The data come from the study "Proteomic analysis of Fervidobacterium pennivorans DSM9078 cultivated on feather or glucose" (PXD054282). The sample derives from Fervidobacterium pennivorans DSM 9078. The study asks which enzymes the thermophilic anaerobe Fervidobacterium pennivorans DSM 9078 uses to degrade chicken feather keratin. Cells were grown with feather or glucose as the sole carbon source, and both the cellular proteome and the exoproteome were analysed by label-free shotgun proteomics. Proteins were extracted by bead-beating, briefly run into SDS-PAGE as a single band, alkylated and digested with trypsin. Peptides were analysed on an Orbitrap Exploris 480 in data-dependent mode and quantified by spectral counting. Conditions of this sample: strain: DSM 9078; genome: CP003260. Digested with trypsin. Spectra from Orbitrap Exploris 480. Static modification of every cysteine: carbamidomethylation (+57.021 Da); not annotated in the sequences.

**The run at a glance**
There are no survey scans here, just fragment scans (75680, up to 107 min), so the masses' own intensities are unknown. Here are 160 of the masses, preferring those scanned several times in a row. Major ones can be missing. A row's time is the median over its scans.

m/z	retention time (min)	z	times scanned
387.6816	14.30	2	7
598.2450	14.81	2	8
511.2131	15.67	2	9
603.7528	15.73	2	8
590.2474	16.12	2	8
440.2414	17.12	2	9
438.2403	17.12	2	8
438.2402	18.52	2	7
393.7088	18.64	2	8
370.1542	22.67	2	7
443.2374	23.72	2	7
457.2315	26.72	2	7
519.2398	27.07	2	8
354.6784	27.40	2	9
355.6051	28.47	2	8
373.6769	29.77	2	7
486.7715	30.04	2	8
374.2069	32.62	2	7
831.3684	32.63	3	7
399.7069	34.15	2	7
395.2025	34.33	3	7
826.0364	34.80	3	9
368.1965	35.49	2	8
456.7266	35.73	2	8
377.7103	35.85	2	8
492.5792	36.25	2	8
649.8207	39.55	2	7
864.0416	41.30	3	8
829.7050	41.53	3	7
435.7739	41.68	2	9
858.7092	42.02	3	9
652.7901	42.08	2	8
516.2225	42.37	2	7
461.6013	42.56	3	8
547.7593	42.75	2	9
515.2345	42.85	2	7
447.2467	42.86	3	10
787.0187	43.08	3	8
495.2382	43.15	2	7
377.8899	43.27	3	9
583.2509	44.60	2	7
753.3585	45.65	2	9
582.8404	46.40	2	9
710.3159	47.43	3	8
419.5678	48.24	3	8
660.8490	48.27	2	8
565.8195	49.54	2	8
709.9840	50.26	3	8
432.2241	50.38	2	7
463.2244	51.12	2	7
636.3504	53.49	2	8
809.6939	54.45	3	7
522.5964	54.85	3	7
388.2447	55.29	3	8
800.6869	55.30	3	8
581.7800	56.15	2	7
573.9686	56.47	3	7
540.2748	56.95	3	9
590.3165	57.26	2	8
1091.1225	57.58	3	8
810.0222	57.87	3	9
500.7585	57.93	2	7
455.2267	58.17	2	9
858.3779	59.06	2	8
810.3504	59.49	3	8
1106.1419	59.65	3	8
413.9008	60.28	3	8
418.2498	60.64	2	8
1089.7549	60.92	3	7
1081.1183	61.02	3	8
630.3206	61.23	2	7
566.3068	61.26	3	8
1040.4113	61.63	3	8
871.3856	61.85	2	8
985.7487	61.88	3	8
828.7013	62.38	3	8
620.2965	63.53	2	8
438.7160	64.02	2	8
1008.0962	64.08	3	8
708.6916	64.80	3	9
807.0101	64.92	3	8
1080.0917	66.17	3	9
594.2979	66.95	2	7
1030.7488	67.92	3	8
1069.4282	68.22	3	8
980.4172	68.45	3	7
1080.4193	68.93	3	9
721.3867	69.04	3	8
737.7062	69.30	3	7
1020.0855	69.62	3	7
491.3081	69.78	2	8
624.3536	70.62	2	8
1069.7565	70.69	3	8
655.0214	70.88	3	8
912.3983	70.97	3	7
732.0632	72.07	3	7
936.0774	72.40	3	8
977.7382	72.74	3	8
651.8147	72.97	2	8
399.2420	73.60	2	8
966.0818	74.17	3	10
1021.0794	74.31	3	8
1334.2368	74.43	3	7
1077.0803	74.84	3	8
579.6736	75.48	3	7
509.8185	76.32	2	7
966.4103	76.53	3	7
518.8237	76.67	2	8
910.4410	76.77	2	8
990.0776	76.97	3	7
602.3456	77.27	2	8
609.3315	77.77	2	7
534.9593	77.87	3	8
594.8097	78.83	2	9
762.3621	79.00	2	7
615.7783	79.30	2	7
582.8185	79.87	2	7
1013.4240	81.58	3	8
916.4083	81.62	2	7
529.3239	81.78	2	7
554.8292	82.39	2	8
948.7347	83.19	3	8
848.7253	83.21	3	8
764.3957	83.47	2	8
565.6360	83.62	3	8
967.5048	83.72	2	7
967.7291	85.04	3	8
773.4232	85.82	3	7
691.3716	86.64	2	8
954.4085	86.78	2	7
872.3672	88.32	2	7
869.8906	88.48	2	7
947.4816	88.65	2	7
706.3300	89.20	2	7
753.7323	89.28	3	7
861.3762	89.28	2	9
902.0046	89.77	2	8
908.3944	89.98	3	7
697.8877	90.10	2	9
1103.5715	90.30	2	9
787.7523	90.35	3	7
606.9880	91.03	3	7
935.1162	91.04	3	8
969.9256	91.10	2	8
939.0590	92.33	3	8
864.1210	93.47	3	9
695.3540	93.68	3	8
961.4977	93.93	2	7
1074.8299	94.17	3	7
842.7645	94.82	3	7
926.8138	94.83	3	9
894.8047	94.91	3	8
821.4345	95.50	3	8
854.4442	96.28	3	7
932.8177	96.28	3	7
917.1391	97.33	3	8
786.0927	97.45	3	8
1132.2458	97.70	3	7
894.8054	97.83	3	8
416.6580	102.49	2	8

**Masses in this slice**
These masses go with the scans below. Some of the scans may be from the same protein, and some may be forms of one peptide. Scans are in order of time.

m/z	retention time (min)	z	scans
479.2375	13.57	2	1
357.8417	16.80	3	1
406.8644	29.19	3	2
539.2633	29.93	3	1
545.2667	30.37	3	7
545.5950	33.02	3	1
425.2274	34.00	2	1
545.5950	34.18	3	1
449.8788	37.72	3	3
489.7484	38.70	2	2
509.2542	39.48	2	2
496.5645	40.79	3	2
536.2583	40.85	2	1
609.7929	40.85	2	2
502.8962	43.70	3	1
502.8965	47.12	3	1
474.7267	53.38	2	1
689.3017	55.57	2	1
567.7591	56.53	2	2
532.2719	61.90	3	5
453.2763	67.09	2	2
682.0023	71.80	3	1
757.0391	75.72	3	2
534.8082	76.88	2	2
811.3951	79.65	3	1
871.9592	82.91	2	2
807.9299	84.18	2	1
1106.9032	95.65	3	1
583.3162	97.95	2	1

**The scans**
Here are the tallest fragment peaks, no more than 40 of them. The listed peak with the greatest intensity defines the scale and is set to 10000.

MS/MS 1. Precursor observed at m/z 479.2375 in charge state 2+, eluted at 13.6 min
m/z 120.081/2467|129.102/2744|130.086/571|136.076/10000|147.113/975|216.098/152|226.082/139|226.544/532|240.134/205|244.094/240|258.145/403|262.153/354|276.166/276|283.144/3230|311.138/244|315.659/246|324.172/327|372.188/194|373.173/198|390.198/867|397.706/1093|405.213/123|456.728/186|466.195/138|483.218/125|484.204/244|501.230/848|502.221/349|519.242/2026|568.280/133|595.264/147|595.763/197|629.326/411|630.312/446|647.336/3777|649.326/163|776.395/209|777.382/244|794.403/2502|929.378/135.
Explained peaks: 120.081 (imm. F) | 129.102 (y1-H2O) | 130.086 (y1-NH3) | 136.076 (imm. Y) | 147.113 (y1) | 216.098 (int(EN-CO)) | 226.082 (int(EN-H2O)) | 244.094 (int(EN)) | 258.145 (y2-H2O) | 283.144 (a2) | 311.138 (b2) | 315.659 (y5-NH3^2) | 324.172 (y5^2) | 372.188 (y3-H2O) | 373.173 (y3-NH3) | 390.198 (y3) | 397.706 (y6^2) | 405.213 (int(FKE)) | 501.230 (y4-H2O) | 519.242 (y4) | 568.280 (b4) | 629.326 (y5-H2O) | 630.312 (y5-NH3) | 647.336 (y5) | 776.395 (y6-H2O) | 777.382 (y6-NH3) | 794.403 (y6)
Ranking:
#1 YFKENEK (secure)

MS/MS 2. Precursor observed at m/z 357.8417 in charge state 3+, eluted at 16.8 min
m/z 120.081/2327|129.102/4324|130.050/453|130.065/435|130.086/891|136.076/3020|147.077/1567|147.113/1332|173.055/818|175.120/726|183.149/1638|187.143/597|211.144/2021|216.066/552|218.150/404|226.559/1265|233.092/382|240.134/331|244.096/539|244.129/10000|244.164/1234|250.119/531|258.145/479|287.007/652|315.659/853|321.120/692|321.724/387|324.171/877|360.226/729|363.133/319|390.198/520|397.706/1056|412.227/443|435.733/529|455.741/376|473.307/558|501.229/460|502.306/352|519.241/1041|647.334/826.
Compared with scan 1, this peptide measures about 114.04 Da heavier. The peaks in common include scan 1's y1, y3, y4, y5, y5^2 and y6^2.
Explained peaks: 120.081 (imm. F) | 129.102 (y1-H2O) | 130.086 (y1-NH3) | 136.076 (imm. Y) | 147.113 (y1) | 250.119 (a2) | 258.145 (y2-H2O) | 315.659 (y5-NH3^2) | 324.171 (y5^2) | 390.198 (y3) | 397.706 (y6^2) | 501.229 (y4-H2O) | 519.241 (y4) | 647.334 (y5)
Ranking:
#1 NYFKENEK (secure)

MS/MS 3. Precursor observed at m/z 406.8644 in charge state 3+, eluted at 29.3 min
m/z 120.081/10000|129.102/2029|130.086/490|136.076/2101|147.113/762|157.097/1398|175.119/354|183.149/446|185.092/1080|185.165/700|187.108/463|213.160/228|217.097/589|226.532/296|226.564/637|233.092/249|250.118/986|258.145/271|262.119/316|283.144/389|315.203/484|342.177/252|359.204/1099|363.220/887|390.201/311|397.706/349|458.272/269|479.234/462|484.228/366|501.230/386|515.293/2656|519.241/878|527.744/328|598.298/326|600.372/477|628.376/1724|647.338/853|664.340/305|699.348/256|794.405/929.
Against scan 2, this peptide measures about 147.07 Da heavier. Shared peaks include that scan's y1, y3, y4, y5 and y6^2.
Explained peaks: 120.081 (imm. F) | 129.102 (y1-H2O) | 130.086 (y1-NH3) | 136.076 (imm. Y) | 147.113 (y1) | 258.145 (y2-H2O) | 262.119 (b2) | 390.201 (y3) | 397.706 (y6^2) | 479.234 (y7^2) | 501.230 (y4-H2O) | 519.241 (y4) | 647.338 (y5) | 794.405 (y6)
Ranking:
#1 FNYFKENEK (secure)

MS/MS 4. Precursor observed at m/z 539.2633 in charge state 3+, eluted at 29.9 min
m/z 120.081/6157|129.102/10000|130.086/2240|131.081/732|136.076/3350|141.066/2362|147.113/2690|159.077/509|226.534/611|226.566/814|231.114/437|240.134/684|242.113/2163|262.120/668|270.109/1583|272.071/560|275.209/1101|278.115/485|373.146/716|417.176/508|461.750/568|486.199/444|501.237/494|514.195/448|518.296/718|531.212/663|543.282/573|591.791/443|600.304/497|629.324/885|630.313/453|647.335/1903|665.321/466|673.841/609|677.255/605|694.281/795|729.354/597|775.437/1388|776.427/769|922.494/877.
Explained peaks: 120.081 (imm. F) | 129.102 (y1-H2O) | 130.086 (y1-NH3) | 131.081 (a2) | 136.076 (imm. Y) | 141.066 (b2-H2O) | 147.113 (y1) | 159.077 (b2) | 242.113 (a3) | 262.120 (int(FN)) | 270.109 (b3) | 275.209 (y2) | 278.115 (int(NY)) | 417.176 (b4) | 461.750 (y7^2) | 514.195 (b5-NH3) | 518.296 (y4) | 531.212 (b5) | 543.282 (y8^2) | 591.791 (y9-NH3^2) | 600.304 (y9^2) | 629.324 (y5-H2O) | 630.313 (y5-NH3) | 647.335 (y5) | 665.321 (y10-NH3^2) | 673.841 (y10^2) | 677.255 (b6-NH3) | 694.281 (b6) | 729.354 (y11^2) | 775.437 (y6) | 922.494 (y7)
Ranking:
#1 GTE[-18.0106]FNYFKENEKK (favoured)
#2 GT[-18.0106]EFNYFKENEKK (outside chance)
These differ only in where the modification sits.

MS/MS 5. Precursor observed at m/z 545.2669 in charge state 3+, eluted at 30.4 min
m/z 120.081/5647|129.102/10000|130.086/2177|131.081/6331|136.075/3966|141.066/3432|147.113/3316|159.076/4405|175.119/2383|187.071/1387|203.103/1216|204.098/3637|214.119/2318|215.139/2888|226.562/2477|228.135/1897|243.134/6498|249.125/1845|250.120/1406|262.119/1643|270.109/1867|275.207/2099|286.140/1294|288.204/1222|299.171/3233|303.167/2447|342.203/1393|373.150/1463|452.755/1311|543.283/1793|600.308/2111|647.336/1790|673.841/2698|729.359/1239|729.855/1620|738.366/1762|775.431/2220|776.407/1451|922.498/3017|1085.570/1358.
Explained peaks: 120.081 (imm. F) | 129.102 (y1-H2O) | 130.086 (y1-NH3) | 131.081 (a2) | 136.075 (imm. Y) | 141.066 (b2-H2O) | 147.113 (y1) | 159.076 (b2) | 262.119 (int(FN)) | 270.109 (b3-H2O) | 275.207 (y2) | 543.283 (y8^2) | 600.308 (y9^2) | 647.336 (y5) | 673.841 (y10^2) | 729.359 (y11-H2O^2) | 729.855 (y11-NH3^2) | 738.366 (y11^2) | 775.431 (y6) | 922.498 (y7) | 1085.570 (y8)
Ranking:
#1 GTEFNYFKENEKK (secure)

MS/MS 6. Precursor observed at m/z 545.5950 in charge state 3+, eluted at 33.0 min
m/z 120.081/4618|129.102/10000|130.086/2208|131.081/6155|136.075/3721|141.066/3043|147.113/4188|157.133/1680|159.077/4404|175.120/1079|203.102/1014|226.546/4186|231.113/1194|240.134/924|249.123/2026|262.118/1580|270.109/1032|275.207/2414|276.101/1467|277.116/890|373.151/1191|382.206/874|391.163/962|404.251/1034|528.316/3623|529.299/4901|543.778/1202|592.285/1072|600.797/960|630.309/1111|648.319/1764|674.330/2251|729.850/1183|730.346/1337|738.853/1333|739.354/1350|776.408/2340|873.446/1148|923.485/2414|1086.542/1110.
Against scan 5, the neutral mass is about 0.98 Da heavier. Recurring here: scan 5's b2, y1 and y2. Moved by the same mass, divided by the ion's charge: scan 5's y5 to 648.319, y6 to 776.408, y7 to 923.485, y8 to 1086.542, y8^2 to 543.778.
Explained peaks: 120.081 (imm. F) | 129.102 (y1-H2O) | 130.086 (y1-NH3) | 131.081 (a2) | 136.075 (imm. Y) | 141.066 (b2-H2O) | 147.113 (y1) | 159.077 (b2) | 249.123 (int(EF-CO)) | 262.118 (int(FN)) | 270.109 (b3-H2O) | 275.207 (y2) | 277.116 (int(EF)) | 373.151 (int(EFN-H2O)) | 391.163 (int(EFN)) | 404.251 (y3) | 543.778 (y8^2) | 592.285 (y9-NH3^2) | 600.797 (y9^2) | 630.309 (y5-H2O) | 648.319 (y5) | 674.330 (y10^2) | 729.850 (y11-H2O^2) | 730.346 (y11-NH3^2) | 738.853 (y11^2) | 739.354 (y11^2 13C) | 776.408 (y6) | 923.485 (y7) | 1086.542 (y8)
Ranking:
#1 GTEFNYFKEN[+0.9840]EKK (secure)

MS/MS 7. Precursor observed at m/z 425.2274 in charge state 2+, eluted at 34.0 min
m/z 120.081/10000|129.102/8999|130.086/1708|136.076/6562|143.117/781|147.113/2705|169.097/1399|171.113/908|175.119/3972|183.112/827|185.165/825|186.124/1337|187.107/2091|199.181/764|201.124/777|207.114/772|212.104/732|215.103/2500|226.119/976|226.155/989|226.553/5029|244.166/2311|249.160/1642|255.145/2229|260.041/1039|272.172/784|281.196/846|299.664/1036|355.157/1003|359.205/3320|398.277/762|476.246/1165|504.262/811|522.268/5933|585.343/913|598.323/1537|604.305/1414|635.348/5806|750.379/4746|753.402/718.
Explained peaks: 136.076 (imm. Y) | 175.119 (y1) | 187.107 (a2) | 215.103 (b2) | 255.145 (y2-NH3) | 272.172 (y2) | 359.205 (y3) | 504.262 (y4-H2O) | 522.268 (y4) | 635.348 (y5) | 750.379 (y6)
Ranking:
#1 VDIYSPR (secure)

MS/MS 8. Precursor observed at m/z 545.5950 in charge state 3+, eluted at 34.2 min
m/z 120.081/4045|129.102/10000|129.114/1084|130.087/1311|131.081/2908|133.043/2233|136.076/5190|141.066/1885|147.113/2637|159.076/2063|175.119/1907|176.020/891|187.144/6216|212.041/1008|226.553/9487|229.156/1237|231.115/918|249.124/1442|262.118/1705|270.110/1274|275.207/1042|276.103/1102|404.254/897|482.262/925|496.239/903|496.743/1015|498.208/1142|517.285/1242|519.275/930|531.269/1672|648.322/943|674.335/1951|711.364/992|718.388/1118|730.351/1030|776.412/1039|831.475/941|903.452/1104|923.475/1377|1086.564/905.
Same precursor as scan 6. Shared peaks include that scan's y1, y2, y3, y5, y6, y7, y8 and y10^2.
Explained peaks: 120.081 (imm. F) | 129.102 (y1-H2O) | 130.087 (y1-NH3) | 131.081 (a2) | 136.076 (imm. Y) | 141.066 (b2-H2O) | 147.113 (y1) | 159.076 (b2) | 270.110 (b3-H2O) | 275.207 (y2) | 404.254 (y3) | 519.275 (y4) | 648.322 (y5) | 674.335 (y10^2) | 730.351 (y11-NH3^2) | 776.412 (y6) | 923.475 (y7) | 1086.564 (y8)
Ranking:
#1 GTEFNYFKEN[+0.9840]EKK (secure)

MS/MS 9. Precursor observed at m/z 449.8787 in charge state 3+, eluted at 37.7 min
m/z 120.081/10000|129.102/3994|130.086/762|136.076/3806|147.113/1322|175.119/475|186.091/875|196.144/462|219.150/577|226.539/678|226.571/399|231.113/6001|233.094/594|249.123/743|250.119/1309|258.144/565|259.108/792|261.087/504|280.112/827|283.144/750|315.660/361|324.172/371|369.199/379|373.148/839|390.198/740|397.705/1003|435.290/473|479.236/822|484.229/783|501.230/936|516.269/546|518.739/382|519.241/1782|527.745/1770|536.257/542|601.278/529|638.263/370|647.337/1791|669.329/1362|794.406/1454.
Compared with scan 3, the neutral mass is about 129.04 Da heavier. Shared peaks include scan 3's y1, y3, y4, y5, y6, y6^2 and y7^2.
Explained peaks: 120.081 (imm. F) | 129.102 (y1-H2O) | 130.086 (y1-NH3) | 136.076 (imm. Y) | 147.113 (y1) | 249.123 (a2) | 258.144 (y2-H2O) | 259.108 (b2-H2O) | 315.660 (y5-NH3^2) | 324.172 (y5^2) | 373.148 (b3-H2O) | 390.198 (y3) | 397.705 (y6^2) | 479.236 (y7^2) | 501.230 (y4-H2O) | 519.241 (y4) | 536.257 (y8^2) | 601.278 (y9-NH3^2) | 647.337 (y5) | 794.406 (y6)
Ranking:
#1 EFNYFKENEK (secure)

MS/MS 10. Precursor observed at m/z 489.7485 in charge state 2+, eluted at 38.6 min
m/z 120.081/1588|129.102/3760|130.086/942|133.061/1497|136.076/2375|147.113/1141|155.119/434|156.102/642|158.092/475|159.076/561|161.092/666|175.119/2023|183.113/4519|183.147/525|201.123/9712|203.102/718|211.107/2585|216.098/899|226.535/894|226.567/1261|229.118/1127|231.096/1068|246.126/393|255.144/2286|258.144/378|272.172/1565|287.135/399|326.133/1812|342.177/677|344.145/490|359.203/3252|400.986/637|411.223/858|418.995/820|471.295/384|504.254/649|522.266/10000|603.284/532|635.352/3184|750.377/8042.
Compared with scan 7, this peptide measures about 129.04 Da heavier. The peaks in common include scan 7's y1, y2, y3, y4, y5 and y6. Moved by the same mass: scan 7's b2 to 344.145 (b3 here).
Explained peaks: 136.076 (imm. Y) | 158.092 (y1-NH3) | 175.119 (y1) | 201.123 (a2) | 211.107 (b2-H2O) | 229.118 (b2) | 255.144 (y2-NH3) | 272.172 (y2) | 326.133 (b3-H2O) | 342.177 (y3-NH3) | 344.145 (b3) | 359.203 (y3) | 504.254 (y4-H2O) | 522.266 (y4) | 635.352 (y5) | 750.377 (y6)
Ranking:
#1 EVDIYSPR (secure)

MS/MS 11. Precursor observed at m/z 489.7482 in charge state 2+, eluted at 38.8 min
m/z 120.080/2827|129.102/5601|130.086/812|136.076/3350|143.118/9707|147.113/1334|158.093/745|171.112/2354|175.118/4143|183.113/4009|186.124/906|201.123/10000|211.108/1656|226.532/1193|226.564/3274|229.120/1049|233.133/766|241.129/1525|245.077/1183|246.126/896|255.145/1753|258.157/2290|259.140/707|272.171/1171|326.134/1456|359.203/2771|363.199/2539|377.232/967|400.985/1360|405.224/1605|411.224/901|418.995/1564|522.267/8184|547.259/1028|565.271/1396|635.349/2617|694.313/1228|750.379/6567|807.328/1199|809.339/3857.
The same precursor as scan 10 and at about the same time. The peaks in common include scan 10's b2, y1, y2, y3, y4, y5 and y6.
Explained peaks: 136.076 (imm. Y) | 158.093 (y1-NH3) | 175.118 (y1) | 201.123 (a2) | 211.108 (b2-H2O) | 229.120 (b2) | 255.145 (y2-NH3) | 272.171 (y2) | 326.134 (b3-H2O) | 359.203 (y3) | 522.267 (y4) | 635.349 (y5) | 750.379 (y6)
Ranking:
#1 EVDIYSPR (secure)

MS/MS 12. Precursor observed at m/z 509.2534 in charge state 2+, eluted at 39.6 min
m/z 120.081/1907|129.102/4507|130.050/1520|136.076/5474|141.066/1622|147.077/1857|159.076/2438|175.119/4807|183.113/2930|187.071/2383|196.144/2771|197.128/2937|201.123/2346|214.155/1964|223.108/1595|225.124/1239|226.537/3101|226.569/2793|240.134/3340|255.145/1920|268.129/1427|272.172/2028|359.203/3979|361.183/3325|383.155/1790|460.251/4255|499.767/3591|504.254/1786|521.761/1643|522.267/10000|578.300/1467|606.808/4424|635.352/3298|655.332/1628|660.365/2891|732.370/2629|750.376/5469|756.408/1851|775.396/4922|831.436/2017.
Explained peaks: 136.076 (imm. Y) | 159.076 (a2) | 175.119 (y1) | 187.071 (b2) | 255.145 (y2-NH3) | 268.129 (b3-H2O) | 272.172 (y2) | 359.203 (y3) | 383.155 (b4) | 504.254 (y4-H2O) | 522.267 (y4) | 635.352 (y5) | 732.370 (y6) | 831.436 (y7)
Ranking:
#1 GEVD[-18.0106]IYSPR (uncertain)

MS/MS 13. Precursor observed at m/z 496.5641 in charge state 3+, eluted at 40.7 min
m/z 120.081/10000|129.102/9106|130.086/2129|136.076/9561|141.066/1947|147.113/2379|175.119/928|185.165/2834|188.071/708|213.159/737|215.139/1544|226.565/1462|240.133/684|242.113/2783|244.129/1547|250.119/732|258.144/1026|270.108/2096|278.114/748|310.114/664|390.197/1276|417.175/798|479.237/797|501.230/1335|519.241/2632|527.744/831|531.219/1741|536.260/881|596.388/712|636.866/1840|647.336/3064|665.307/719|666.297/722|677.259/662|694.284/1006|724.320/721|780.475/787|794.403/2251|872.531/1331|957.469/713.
Against scan 9, this peptide measures about 140.06 Da heavier. Shared peaks include scan 9's y1, y3, y4, y5, y6, y7^2 and y8^2.
Explained peaks: 120.081 (imm. F) | 129.102 (y1-H2O) | 130.086 (y1-NH3) | 136.076 (imm. Y) | 141.066 (b2-H2O) | 147.113 (y1) | 242.113 (a3) | 250.119 (int(NY-CO)) | 258.144 (y2-H2O) | 270.108 (b3) | 278.114 (int(NY)) | 390.197 (y3) | 417.175 (b4) | 479.237 (y7^2) | 501.230 (y4-H2O) | 519.241 (y4) | 527.744 (y8-NH3^2) | 531.219 (b5) | 536.260 (y8^2) | 647.336 (y5) | 665.307 (y10^2) | 677.259 (b6-NH3) | 694.284 (b6) | 794.403 (y6) | 957.469 (y7)
Ranking:
#1 GTE[-18.0106]FNYFKENEK (uncertain)
#2 GT[-18.0106]EFNYFKENEK (outside chance)
These differ only in where the modification sits.

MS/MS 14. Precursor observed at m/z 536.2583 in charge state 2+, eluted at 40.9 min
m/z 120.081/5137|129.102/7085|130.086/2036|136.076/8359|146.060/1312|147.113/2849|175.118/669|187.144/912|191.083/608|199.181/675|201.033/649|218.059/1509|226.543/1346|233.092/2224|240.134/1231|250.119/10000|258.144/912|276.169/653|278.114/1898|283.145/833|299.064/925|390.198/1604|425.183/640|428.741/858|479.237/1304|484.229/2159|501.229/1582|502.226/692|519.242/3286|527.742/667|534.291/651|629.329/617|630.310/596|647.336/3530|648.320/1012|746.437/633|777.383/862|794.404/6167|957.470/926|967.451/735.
The same neutral mass as scan 2, at another charge, but 24 min later. The peaks in common include that scan's y1, y3, y4 and y5.
Explained peaks: 120.081 (imm. F) | 129.102 (y1-H2O) | 130.086 (y1-NH3) | 136.076 (imm. Y) | 147.113 (y1) | 250.119 (a2) | 258.144 (y2-H2O) | 276.169 (int(FK)) | 278.114 (b2) | 390.198 (y3) | 425.183 (b3) | 479.237 (y7^2) | 501.229 (y4-H2O) | 519.242 (y4) | 527.742 (p-NH3^2) | 629.329 (y5-H2O) | 630.310 (y5-NH3) | 647.336 (y5) | 777.383 (y6-NH3) | 794.404 (y6) | 957.470 (y7)
Ranking:
#1 NYFKENEK (secure)

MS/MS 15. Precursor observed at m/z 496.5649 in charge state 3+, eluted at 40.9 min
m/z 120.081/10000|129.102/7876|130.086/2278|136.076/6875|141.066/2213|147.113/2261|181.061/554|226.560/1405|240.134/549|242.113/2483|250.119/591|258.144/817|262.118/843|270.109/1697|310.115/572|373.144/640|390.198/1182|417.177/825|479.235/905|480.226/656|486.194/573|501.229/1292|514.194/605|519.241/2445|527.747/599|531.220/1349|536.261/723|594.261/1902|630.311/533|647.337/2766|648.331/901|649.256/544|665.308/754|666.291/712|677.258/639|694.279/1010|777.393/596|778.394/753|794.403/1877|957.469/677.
Compared with scan 9, this peptide measures about 140.06 Da heavier. Shared peaks include scan 9's y1, y3, y4, y5, y6, y7^2 and y8^2.
Explained peaks: 120.081 (imm. F) | 129.102 (y1-H2O) | 130.086 (y1-NH3) | 136.076 (imm. Y) | 141.066 (b2-H2O) | 147.113 (y1) | 242.113 (a3) | 258.144 (y2-H2O) | 262.118 (int(FN)) | 270.109 (b3) | 390.198 (y3) | 417.177 (b4) | 479.235 (y7^2) | 501.229 (y4-H2O) | 514.194 (b5-NH3) | 519.241 (y4) | 527.747 (y8-NH3^2) | 531.220 (b5) | 536.261 (y8^2) | 630.311 (y5-NH3) | 647.337 (y5) | 665.308 (y10^2) | 666.291 (a6) | 677.258 (b6-NH3) | 694.279 (b6) | 794.403 (y6) | 957.469 (y7)
Ranking:
#1 GTE[-18.0106]FNYFKENEK (uncertain)
#2 GT[-18.0106]EFNYFKENEK (outside chance)
These differ only in where the modification sits.

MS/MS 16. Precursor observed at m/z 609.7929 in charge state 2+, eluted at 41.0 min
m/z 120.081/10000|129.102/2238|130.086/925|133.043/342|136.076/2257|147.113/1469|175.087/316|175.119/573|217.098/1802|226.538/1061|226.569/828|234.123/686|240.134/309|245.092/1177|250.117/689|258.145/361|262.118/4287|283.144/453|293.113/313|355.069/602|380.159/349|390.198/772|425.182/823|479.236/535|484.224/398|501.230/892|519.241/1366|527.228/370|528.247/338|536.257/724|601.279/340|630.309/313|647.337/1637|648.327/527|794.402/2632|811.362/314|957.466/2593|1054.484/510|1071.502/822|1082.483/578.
The same neutral mass as scan 3, in a different charge state, but 12 min later. Shared peaks include that scan's b2, y1, y3, y4, y5, y6 and y7^2.
Explained peaks: 120.081 (imm. F) | 129.102 (y1-H2O) | 130.086 (y1-NH3) | 136.076 (imm. Y) | 147.113 (y1) | 234.123 (a2) | 245.092 (b2-NH3) | 258.145 (y2-H2O) | 262.118 (b2) | 390.198 (y3) | 425.182 (b3) | 479.236 (y7^2) | 501.230 (y4-H2O) | 519.241 (y4) | 536.257 (y8^2) | 601.279 (p-NH3^2) | 630.309 (y5-NH3) | 647.337 (y5) | 794.402 (y6) | 957.466 (y7) | 1054.484 (y8-NH3) | 1071.502 (y8)
Ranking:
#1 FNYFKENEK (secure)

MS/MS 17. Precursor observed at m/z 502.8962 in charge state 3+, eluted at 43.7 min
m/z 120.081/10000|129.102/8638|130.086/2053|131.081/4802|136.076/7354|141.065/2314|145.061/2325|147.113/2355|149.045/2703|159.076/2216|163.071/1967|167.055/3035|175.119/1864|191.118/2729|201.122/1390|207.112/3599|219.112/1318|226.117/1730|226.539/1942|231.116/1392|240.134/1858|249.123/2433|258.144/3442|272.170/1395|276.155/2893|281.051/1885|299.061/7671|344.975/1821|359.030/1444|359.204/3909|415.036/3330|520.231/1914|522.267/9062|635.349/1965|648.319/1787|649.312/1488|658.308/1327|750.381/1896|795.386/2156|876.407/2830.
Relative to scan 6, this peptide measures about 128.10 Da lighter. Recurring here: that scan's b2 and y1. Shifted by that mass: that scan's y3 to 276.155 (y2 here), y6 to 648.319 (y5 here), y7 to 795.386 (y6 here).
Explained peaks: 120.081 (imm. F) | 129.102 (y1-H2O) | 130.086 (y1-NH3) | 131.081 (a2) | 136.076 (imm. Y) | 141.065 (b2-H2O) | 147.113 (y1) | 159.076 (b2) | 258.144 (y2-H2O) | 276.155 (y2) | 648.319 (y5) | 795.386 (y6)
Ranking:
#1 GTEFNYFKEN[+0.9840]EK (secure)

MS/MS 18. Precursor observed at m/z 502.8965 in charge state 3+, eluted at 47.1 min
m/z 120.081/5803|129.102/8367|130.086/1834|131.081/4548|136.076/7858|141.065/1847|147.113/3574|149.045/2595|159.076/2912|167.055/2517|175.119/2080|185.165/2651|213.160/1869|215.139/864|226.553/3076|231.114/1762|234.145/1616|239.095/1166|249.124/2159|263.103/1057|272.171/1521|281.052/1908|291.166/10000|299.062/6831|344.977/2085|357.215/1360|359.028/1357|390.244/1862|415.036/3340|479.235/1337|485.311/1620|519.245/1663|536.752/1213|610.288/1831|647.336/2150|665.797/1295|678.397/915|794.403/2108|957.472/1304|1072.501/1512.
Relative to scan 6, the neutral mass is about 128.10 Da lighter. Shared peaks include that scan's b2 and y1. Shifted by that mass, divided by the ion's charge: scan 6's y9^2 to 536.752 (y8^2 here), y10^2 to 610.288 (y9^2 here).
Explained peaks: 120.081 (imm. F) | 129.102 (y1-H2O) | 130.086 (y1-NH3) | 131.081 (a2) | 136.076 (imm. Y) | 141.065 (b2-H2O) | 147.113 (y1) | 159.076 (b2) | 479.235 (y7^2) | 519.245 (y4) | 536.752 (y8^2) | 610.288 (y9^2) | 647.336 (y5) | 665.797 (y10-H2O^2) | 794.403 (y6) | 957.472 (y7) | 1072.501 (y8)
Ranking:
#1 GTEFN[+0.9840]YFKENEK (secure)

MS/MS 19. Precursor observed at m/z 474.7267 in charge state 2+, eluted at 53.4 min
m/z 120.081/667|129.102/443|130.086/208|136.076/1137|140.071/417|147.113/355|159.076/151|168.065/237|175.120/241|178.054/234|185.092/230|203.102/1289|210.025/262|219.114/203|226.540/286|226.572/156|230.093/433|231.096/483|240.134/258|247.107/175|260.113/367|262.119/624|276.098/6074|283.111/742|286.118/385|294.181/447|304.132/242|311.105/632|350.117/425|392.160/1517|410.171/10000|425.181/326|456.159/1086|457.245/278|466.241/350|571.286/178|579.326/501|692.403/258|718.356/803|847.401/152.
Explained peaks: 120.081 (imm. F) | 129.102 (y1-H2O) | 130.086 (y1-NH3) | 136.076 (imm. Y) | 147.113 (y1) | 203.102 (a2) | 231.096 (b2) | 294.181 (y2) | 457.245 (y3) | 571.286 (y4) | 718.356 (y5) | 847.401 (y6)
Ranking:
#1 TEFNYFK (probable)

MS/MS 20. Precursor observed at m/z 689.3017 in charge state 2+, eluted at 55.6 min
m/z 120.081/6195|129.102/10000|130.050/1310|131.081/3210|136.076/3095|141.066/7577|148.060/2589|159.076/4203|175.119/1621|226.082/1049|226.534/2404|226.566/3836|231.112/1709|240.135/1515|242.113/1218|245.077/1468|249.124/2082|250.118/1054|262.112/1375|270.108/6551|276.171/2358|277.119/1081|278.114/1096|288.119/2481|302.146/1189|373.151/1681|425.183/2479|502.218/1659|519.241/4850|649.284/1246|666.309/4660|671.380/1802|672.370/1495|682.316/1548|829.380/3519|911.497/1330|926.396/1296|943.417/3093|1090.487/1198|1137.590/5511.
Against scan 5, this peptide measures about 256.19 Da lighter. Recurring here: that scan's b2. Moved by the same mass: that scan's y6 to 519.241 (y4 here), y7 to 666.309 (y5 here), y8 to 829.380 (y6 here).
Explained peaks: 120.081 (imm. F) | 130.050 (y1-H2O) | 131.081 (a2) | 136.076 (imm. Y) | 141.066 (b2-H2O) | 148.060 (y1) | 159.076 (b2) | 245.077 (y2-NH3) | 249.124 (int(EF-CO)) | 250.118 (int(NY-CO)) | 270.108 (b3-H2O) | 276.171 (int(FK)) | 277.119 (int(EF)) | 278.114 (int(NY)) | 288.119 (b3) | 425.183 (int(FNY)) | 502.218 (y4-NH3) | 519.241 (y4) | 649.284 (y5-NH3) | 666.309 (y5) | 829.380 (y6) | 926.396 (y7-NH3) | 943.417 (y7) | 1090.487 (y8)
Ranking:
#1 GTEFNYFKENE (secure)

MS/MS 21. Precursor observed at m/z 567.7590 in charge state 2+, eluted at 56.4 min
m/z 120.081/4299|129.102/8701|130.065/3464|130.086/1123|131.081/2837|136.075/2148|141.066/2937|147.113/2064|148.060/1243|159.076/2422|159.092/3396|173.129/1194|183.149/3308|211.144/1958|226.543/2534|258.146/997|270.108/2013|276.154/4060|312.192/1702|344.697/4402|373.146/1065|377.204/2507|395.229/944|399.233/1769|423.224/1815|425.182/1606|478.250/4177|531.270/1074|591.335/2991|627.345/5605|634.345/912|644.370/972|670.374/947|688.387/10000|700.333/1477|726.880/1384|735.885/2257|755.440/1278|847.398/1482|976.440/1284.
Relative to scan 20, the neutral mass is about 243.09 Da lighter. Shared peaks include scan 20's b2 and y1. Shifted by that mass: that scan's y4 to 276.154 (y2 here), y5 to 423.224 (y3 here), y7 to 700.333 (y5 here), y8 to 847.398 (y6 here).
Explained peaks: 120.081 (imm. F) | 131.081 (a2) | 136.075 (imm. Y) | 141.066 (b2-H2O) | 148.060 (y1) | 159.076 (b2) | 258.146 (y2-H2O) | 270.108 (b3-H2O) | 276.154 (y2) | 423.224 (y3) | 425.182 (int(FNY)) | 700.333 (y5) | 847.398 (y6) | 976.440 (y7)
Ranking:
#1 GTEFNYFKE (secure)

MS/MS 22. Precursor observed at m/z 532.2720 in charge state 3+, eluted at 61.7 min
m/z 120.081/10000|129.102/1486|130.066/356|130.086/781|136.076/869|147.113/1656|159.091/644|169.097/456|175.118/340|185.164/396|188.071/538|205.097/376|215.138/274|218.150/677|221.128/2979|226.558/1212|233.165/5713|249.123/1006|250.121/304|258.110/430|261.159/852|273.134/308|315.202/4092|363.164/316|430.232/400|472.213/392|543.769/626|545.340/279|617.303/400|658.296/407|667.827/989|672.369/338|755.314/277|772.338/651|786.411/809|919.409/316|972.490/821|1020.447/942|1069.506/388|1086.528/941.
Explained peaks: 120.081 (imm. F) | 129.102 (y1-H2O) | 130.086 (y1-NH3) | 147.113 (y1) | 159.091 (imm. W) | 169.097 (int(PA)) | 215.138 (int(IT)) | 218.150 (y2) | 221.128 (int(TF-CO)) | 233.165 (a2) | 249.123 (int(TF)) | 261.159 (b2) | 315.202 (y3) | 363.164 (int(TFN)) | 430.232 (y4) | 472.213 (int(NNKD)) | 543.769 (y9^2) | 617.303 (y10^2) | 667.827 (y11^2) | 672.369 (y6) | 786.411 (y7) | 972.490 (y8) | 1069.506 (y9-NH3) | 1086.528 (y9)
Ranking:
#1 FITFNWNNKDPAK (secure)

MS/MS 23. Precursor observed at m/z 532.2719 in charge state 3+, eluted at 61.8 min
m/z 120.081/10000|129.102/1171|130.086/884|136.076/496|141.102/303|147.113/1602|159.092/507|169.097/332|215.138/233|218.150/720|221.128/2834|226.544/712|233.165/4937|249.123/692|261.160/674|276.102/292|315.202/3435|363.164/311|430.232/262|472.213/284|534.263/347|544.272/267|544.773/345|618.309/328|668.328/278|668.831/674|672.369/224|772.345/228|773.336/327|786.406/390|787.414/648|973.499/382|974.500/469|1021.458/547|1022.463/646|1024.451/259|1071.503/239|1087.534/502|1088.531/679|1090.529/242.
The same precursor as scan 22 and at about the same time. Recurring here: scan 22's b2, y1, y2, y3, y4, y6 and y7.
Explained peaks: 120.081 (imm. F) | 129.102 (y1-H2O) | 130.086 (y1-NH3) | 141.102 (int(PA-CO)) | 147.113 (y1) | 159.092 (imm. W) | 169.097 (int(PA)) | 215.138 (int(IT)) | 218.150 (y2) | 221.128 (int(TF-CO)) | 233.165 (a2) | 249.123 (int(TF)) | 261.160 (b2) | 315.202 (y3) | 363.164 (int(TFN)) | 430.232 (y4) | 472.213 (int(NNKD)) | 672.369 (y6) | 786.406 (y7)
Ranking:
#1 FITFNWNNKDPAK (secure)

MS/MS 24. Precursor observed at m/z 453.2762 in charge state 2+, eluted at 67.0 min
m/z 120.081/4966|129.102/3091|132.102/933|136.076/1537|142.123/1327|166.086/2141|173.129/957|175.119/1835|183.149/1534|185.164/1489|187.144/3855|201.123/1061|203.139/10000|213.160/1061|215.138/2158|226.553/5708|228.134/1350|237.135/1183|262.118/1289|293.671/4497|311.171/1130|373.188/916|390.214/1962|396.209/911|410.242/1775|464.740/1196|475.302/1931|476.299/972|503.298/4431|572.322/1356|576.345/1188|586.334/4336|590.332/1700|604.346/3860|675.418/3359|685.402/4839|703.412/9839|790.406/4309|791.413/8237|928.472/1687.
Explained peaks: 120.081 (imm. F) | 173.129 (int(TV-CO)) | 185.164 (int(VL-CO)) | 187.144 (int(IT-CO)) | 201.123 (int(TV)) | 203.139 (y2) | 213.160 (int(VL)) | 215.138 (int(IT)) | 228.134 (int(NI)) | 262.118 (int(FN)) | 293.671 (b5-H2O^2) | 373.188 (b3-NH3) | 390.214 (b3) | 475.302 (a4) | 503.298 (b4) | 586.334 (b5-H2O) | 604.346 (b5) | 675.418 (a6) | 685.402 (b6-H2O) | 703.412 (b6)
Ranking:
#1 KFNITVLA (secure)

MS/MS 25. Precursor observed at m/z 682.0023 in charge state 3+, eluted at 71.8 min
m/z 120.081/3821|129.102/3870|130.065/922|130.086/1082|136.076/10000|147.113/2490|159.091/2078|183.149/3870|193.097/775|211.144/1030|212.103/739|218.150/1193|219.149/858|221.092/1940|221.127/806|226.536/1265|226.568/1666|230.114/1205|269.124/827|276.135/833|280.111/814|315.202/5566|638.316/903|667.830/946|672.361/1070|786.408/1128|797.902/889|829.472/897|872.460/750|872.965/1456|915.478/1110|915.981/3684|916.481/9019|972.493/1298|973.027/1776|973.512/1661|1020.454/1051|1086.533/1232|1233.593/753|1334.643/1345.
Compared with scan 22, the neutral mass is about 449.19 Da heavier. The peaks in common include that scan's y1, y2, y3, y6, y7, y8, y9 and y11^2.
Explained peaks: 120.081 (imm. F) | 129.102 (y1-H2O) | 130.086 (y1-NH3) | 136.076 (imm. Y) | 147.113 (y1) | 159.091 (imm. W) | 193.097 (a2) | 212.103 (int(TQ-H2O)) | 218.150 (y2) | 221.092 (b2) | 230.114 (int(TQ)) | 276.135 (int(QF)) | 315.202 (y3) | 667.830 (y11^2) | 672.361 (y6) | 786.408 (y7) | 797.902 (y13^2) | 972.493 (y8) | 1086.533 (y9) | 1233.593 (y10) | 1334.643 (y11)
Ranking:
#1 YGTQFITFNWNNKDPAK (secure)

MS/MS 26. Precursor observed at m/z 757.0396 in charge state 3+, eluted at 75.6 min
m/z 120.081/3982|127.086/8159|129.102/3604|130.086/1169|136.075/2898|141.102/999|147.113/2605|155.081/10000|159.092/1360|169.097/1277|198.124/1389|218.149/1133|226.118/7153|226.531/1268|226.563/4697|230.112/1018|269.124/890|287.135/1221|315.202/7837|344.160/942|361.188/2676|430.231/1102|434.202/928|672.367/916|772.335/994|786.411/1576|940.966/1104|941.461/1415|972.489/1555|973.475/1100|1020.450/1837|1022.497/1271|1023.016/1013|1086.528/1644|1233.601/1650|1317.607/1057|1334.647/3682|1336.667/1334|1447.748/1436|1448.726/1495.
Compared with scan 25, the neutral mass is about 225.11 Da heavier. The peaks in common include that scan's y2, y3, y6, y7, y8, y9, y10 and y11.
Explained peaks: 120.081 (imm. F) | 127.086 (a2) | 129.102 (y1-H2O) | 130.086 (y1-NH3) | 136.075 (imm. Y) | 141.102 (int(PA-CO)) | 147.113 (y1) | 155.081 (b2) | 159.092 (imm. W) | 169.097 (int(PA)) | 198.124 (a3) | 218.149 (y2) | 226.118 (b3) | 230.112 (int(TQ)) | 269.124 (int(GTQ-H2O)) | 287.135 (int(GTQ)) | 315.202 (y3) | 430.231 (y4) | 434.202 (int(GTQF)) | 672.367 (y6) | 786.411 (y7) | 940.966 (y16^2) | 941.461 (y16^2 13C) | 972.489 (y8) | 1022.497 (y17^2) | 1086.528 (y9) | 1233.601 (y10) | 1334.647 (y11)
Ranking:
#1 GPAYGTQFITFNWNNKDPAK (secure)

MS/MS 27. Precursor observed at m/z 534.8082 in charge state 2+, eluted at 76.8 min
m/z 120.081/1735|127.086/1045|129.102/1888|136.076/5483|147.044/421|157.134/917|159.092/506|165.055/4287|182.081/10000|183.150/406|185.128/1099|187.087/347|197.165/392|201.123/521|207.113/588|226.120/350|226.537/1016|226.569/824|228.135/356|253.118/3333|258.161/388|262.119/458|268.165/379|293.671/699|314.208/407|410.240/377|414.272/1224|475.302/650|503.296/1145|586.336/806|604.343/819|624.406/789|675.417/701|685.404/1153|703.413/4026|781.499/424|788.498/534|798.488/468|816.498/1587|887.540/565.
Relative to scan 24, the neutral mass is about 163.06 Da heavier. The peaks in common include scan 24's b4, b5 and b6.
Explained peaks: 120.081 (imm. F) | 136.076 (imm. Y) | 157.134 (int(LA-CO)) | 182.081 (y1) | 185.128 (int(LA)) | 201.123 (int(TV)) | 228.135 (int(NI)) | 253.118 (y2) | 258.161 (b2-H2O) | 262.119 (int(FN)) | 293.671 (b5-H2O^2) | 314.208 (int(ITV)) | 475.302 (a4) | 503.296 (b4) | 586.336 (b5-H2O) | 604.343 (b5) | 675.417 (a6) | 685.404 (b6-H2O) | 703.413 (b6) | 788.498 (a7) | 798.488 (b7-H2O) | 816.498 (b7) | 887.540 (b8)
Ranking:
#1 KFNITVLAY (secure)

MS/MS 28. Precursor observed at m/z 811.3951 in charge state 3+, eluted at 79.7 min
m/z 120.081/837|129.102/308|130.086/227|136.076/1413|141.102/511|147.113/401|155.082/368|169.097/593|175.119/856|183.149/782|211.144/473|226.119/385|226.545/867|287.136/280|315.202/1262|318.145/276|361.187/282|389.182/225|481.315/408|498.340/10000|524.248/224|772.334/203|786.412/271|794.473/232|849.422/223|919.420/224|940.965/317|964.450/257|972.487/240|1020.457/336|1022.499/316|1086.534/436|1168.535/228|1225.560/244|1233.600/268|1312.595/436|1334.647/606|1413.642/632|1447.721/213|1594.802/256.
Against scan 26, the neutral mass is about 163.07 Da heavier. Recurring here: that scan's y3, y7, y8, y9, y10, y11, y16^2 and y17^2. Shifted by that mass: that scan's b2 to 318.145 (b3 here), b3 to 389.182 (b4 here).
Explained peaks: 120.081 (imm. F) | 129.102 (y1-H2O) | 130.086 (y1-NH3) | 136.076 (imm. Y) | 147.113 (y1) | 226.119 (int(GPA)) | 287.136 (int(GTQ)) | 315.202 (y3) | 318.145 (b3) | 361.187 (a4) | 389.182 (b4) | 786.412 (y7) | 940.965 (y16^2) | 972.487 (y8) | 1022.499 (y17^2) | 1086.534 (y9) | 1233.600 (y10) | 1334.647 (y11) | 1447.721 (y12) | 1594.802 (y13)
Ranking:
#1 YGPAYGTQFITFNWNNKDPAK (secure)

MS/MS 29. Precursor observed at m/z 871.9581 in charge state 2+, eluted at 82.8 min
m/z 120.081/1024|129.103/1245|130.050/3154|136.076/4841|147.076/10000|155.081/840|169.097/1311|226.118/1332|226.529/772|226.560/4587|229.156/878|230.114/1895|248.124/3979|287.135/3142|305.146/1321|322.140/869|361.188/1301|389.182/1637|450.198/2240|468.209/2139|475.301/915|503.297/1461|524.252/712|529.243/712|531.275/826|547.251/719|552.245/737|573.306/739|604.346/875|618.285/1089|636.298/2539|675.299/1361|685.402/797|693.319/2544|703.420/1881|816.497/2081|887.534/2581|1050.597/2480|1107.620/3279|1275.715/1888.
Compared with scan 27, this peptide measures about 674.30 Da heavier. Recurring here: that scan's b4, b5, b6, b7 and b8.
Explained peaks: 120.081 (imm. F) | 130.050 (y1-NH3) | 136.076 (imm. Y) | 147.076 (y1) | 155.081 (int(GP)) | 169.097 (int(PA)) | 226.118 (int(GPA)) | 230.114 (y2-H2O) | 248.124 (y2) | 287.135 (y3-H2O) | 305.146 (y3) | 322.140 (int(YGT)) | 389.182 (int(AYGP)) | 450.198 (y4-H2O) | 468.209 (y4) | 475.301 (a4) | 503.297 (b4) | 604.346 (b5) | 618.285 (y6-H2O) | 636.298 (y6) | 685.402 (b6-H2O) | 693.319 (y7) | 703.420 (b6) | 816.497 (b7) | 887.534 (b8) | 1050.597 (b9) | 1107.620 (b10) | 1275.715 (b12)
Ranking:
#1 KFNITVLAYGPAYGTQ (secure)

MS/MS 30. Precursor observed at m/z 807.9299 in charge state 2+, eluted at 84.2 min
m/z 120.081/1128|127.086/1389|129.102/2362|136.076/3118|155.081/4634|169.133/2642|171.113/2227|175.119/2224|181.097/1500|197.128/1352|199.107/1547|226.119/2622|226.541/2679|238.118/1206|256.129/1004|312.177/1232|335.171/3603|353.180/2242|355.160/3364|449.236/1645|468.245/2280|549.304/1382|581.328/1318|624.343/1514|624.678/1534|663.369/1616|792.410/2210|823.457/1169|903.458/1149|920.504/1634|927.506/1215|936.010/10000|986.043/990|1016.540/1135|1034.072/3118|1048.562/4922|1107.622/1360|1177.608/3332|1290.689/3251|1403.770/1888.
Explained peaks: nothing assigned
Ranking: no peptide assigned

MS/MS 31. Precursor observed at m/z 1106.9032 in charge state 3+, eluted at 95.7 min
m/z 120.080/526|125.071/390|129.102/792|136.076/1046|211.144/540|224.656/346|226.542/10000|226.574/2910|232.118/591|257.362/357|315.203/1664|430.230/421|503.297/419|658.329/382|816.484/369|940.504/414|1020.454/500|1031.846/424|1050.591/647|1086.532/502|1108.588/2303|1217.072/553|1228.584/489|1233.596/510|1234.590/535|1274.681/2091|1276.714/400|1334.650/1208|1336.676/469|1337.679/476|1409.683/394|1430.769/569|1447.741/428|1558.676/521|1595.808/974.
Against scan 28, this peptide measures about 886.52 Da heavier. The peaks in common include scan 28's y3, y9, y10, y11 and y12.
Explained peaks: 120.080 (imm. F) | 129.102 (y1-H2O) | 136.076 (imm. Y) | 315.203 (y3) | 430.230 (y4) | 503.297 (b4) | 1050.591 (b9) | 1086.532 (y9) | 1108.588 (b20-NH3^2) | 1233.596 (y10) | 1234.590 (y10 13C) | 1334.650 (y11) | 1447.741 (y12) | 1595.808 (y28^2)
Ranking:
#1 KFNITVLAYGPAYGTQFITFNWNNKDPAK (probable)

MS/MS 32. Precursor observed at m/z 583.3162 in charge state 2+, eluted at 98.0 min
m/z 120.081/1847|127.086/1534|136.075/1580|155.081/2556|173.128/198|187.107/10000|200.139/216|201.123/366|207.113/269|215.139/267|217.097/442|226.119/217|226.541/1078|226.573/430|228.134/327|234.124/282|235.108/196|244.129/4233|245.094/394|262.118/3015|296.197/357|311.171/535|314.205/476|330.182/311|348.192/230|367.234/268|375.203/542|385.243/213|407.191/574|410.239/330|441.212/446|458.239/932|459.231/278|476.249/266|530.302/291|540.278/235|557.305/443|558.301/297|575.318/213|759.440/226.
Explained peaks: 120.081 (imm. F) | 127.086 (int(GP-CO)) | 136.075 (imm. Y) | 155.081 (int(GP)) | 173.128 (int(TV-CO)) | 187.107 (y2) | 200.139 (int(NI-CO)) | 201.123 (int(TV)) | 207.113 (int(AY-CO)) | 215.139 (int(IT)) | 226.119 (y3-H2O) | 228.134 (int(NI)) | 234.124 (a2) | 235.108 (int(AY)) | 244.129 (y3) | 245.094 (b2-NH3) | 262.118 (b2) | 296.197 (int(ITV-H2O)) | 314.205 (int(ITV)) | 348.192 (int(LAY)) | 375.203 (b3) | 385.243 (int(TVLA)) | 407.191 (y4) | 458.239 (b4-H2O) | 476.249 (b4) | 557.305 (b5-H2O) | 575.318 (b5) | 759.440 (b7)
Ranking:
#1 FNITVLAYGPA (secure)

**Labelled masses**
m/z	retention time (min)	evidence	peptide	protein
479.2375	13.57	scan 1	YFKENEK	ABC-type dipeptide transport system, periplasmic component (H9UEE5)
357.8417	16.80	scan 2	NYFKENEK	ABC-type dipeptide transport system, periplasmic component (H9UEE5)
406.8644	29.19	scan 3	FNYFKENEK	ABC-type dipeptide transport system, periplasmic component (H9UEE5)
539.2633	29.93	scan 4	GTE[-18.0106]FNYFKENEKK (site uncertain)	ABC-type dipeptide transport system, periplasmic component (H9UEE5)
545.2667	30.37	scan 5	GTEFNYFKENEKK	ABC-type dipeptide transport system, periplasmic component (H9UEE5)
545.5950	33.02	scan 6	GTEFNYFKEN[+0.9840]EKK	ABC-type dipeptide transport system, periplasmic component (H9UEE5)
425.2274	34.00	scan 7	VDIYSPR	ABC-type dipeptide transport system, periplasmic component (H9UEE5)
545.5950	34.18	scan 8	GTEFNYFKEN[+0.9840]EKK	ABC-type dipeptide transport system, periplasmic component (H9UEE5)
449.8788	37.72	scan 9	EFNYFKENEK	ABC-type dipeptide transport system, periplasmic component (H9UEE5)
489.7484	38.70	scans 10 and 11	EVDIYSPR	ABC-type dipeptide transport system, periplasmic component (H9UEE5)
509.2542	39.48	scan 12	GEVD[-18.0106]IYSPR (only a guess)	ABC-type dipeptide transport system, periplasmic component (H9UEE5), if the peptide is right
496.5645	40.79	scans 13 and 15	GTE[-18.0106]FNYFKENEK (site uncertain)	ABC-type dipeptide transport system, periplasmic component (H9UEE5)
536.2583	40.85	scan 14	NYFKENEK	ABC-type dipeptide transport system, periplasmic component (H9UEE5)
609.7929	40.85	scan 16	FNYFKENEK	ABC-type dipeptide transport system, periplasmic component (H9UEE5)
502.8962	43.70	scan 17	GTEFNYFKEN[+0.9840]EK	ABC-type dipeptide transport system, periplasmic component (H9UEE5)
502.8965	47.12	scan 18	GTEFN[+0.9840]YFKENEK	ABC-type dipeptide transport system, periplasmic component (H9UEE5)
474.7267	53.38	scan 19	TEFNYFK	ABC-type dipeptide transport system, periplasmic component (H9UEE5)
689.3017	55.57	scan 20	GTEFNYFKENE	ABC-type dipeptide transport system, periplasmic component (H9UEE5)
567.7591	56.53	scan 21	GTEFNYFKE	ABC-type dipeptide transport system, periplasmic component (H9UEE5)
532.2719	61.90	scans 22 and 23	FITFNWNNKDPAK	ABC-type dipeptide transport system, periplasmic component (H9UEE5)
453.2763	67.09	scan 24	KFNITVLA	ABC-type dipeptide transport system, periplasmic component (H9UEE5)
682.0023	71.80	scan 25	YGTQFITFNWNNKDPAK	ABC-type dipeptide transport system, periplasmic component (H9UEE5)
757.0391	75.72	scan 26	GPAYGTQFITFNWNNKDPAK	ABC-type dipeptide transport system, periplasmic component (H9UEE5)
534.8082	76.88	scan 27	KFNITVLAY	ABC-type dipeptide transport system, periplasmic component (H9UEE5)
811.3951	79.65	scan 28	YGPAYGTQFITFNWNNKDPAK	ABC-type dipeptide transport system, periplasmic component (H9UEE5)
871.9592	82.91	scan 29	KFNITVLAYGPAYGTQ	ABC-type dipeptide transport system, periplasmic component (H9UEE5)
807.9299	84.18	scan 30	unlabelled	-
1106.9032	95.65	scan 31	KFNITVLAYGPAYGTQFITFNWNNKDPAK	ABC-type dipeptide transport system, periplasmic component (H9UEE5)
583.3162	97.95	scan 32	FNITVLAYGPA	ABC-type dipeptide transport system, periplasmic component (H9UEE5)

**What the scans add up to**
- Scans 1, 2, 3, 4, 5, 6, 7, 8, 9, 10, 11, 13, 14, 15, 16, 17, 18, 19, 20, 21, 22, 23, 24, 25, 26, 27, 28, 29, 31 and 32: 20 peptides of ABC-type dipeptide transport system, periplasmic component (Ferpe_1837, H9UEE5). These scans cover residues 269-317 of its 577 residues. Scan 12 may belong here too.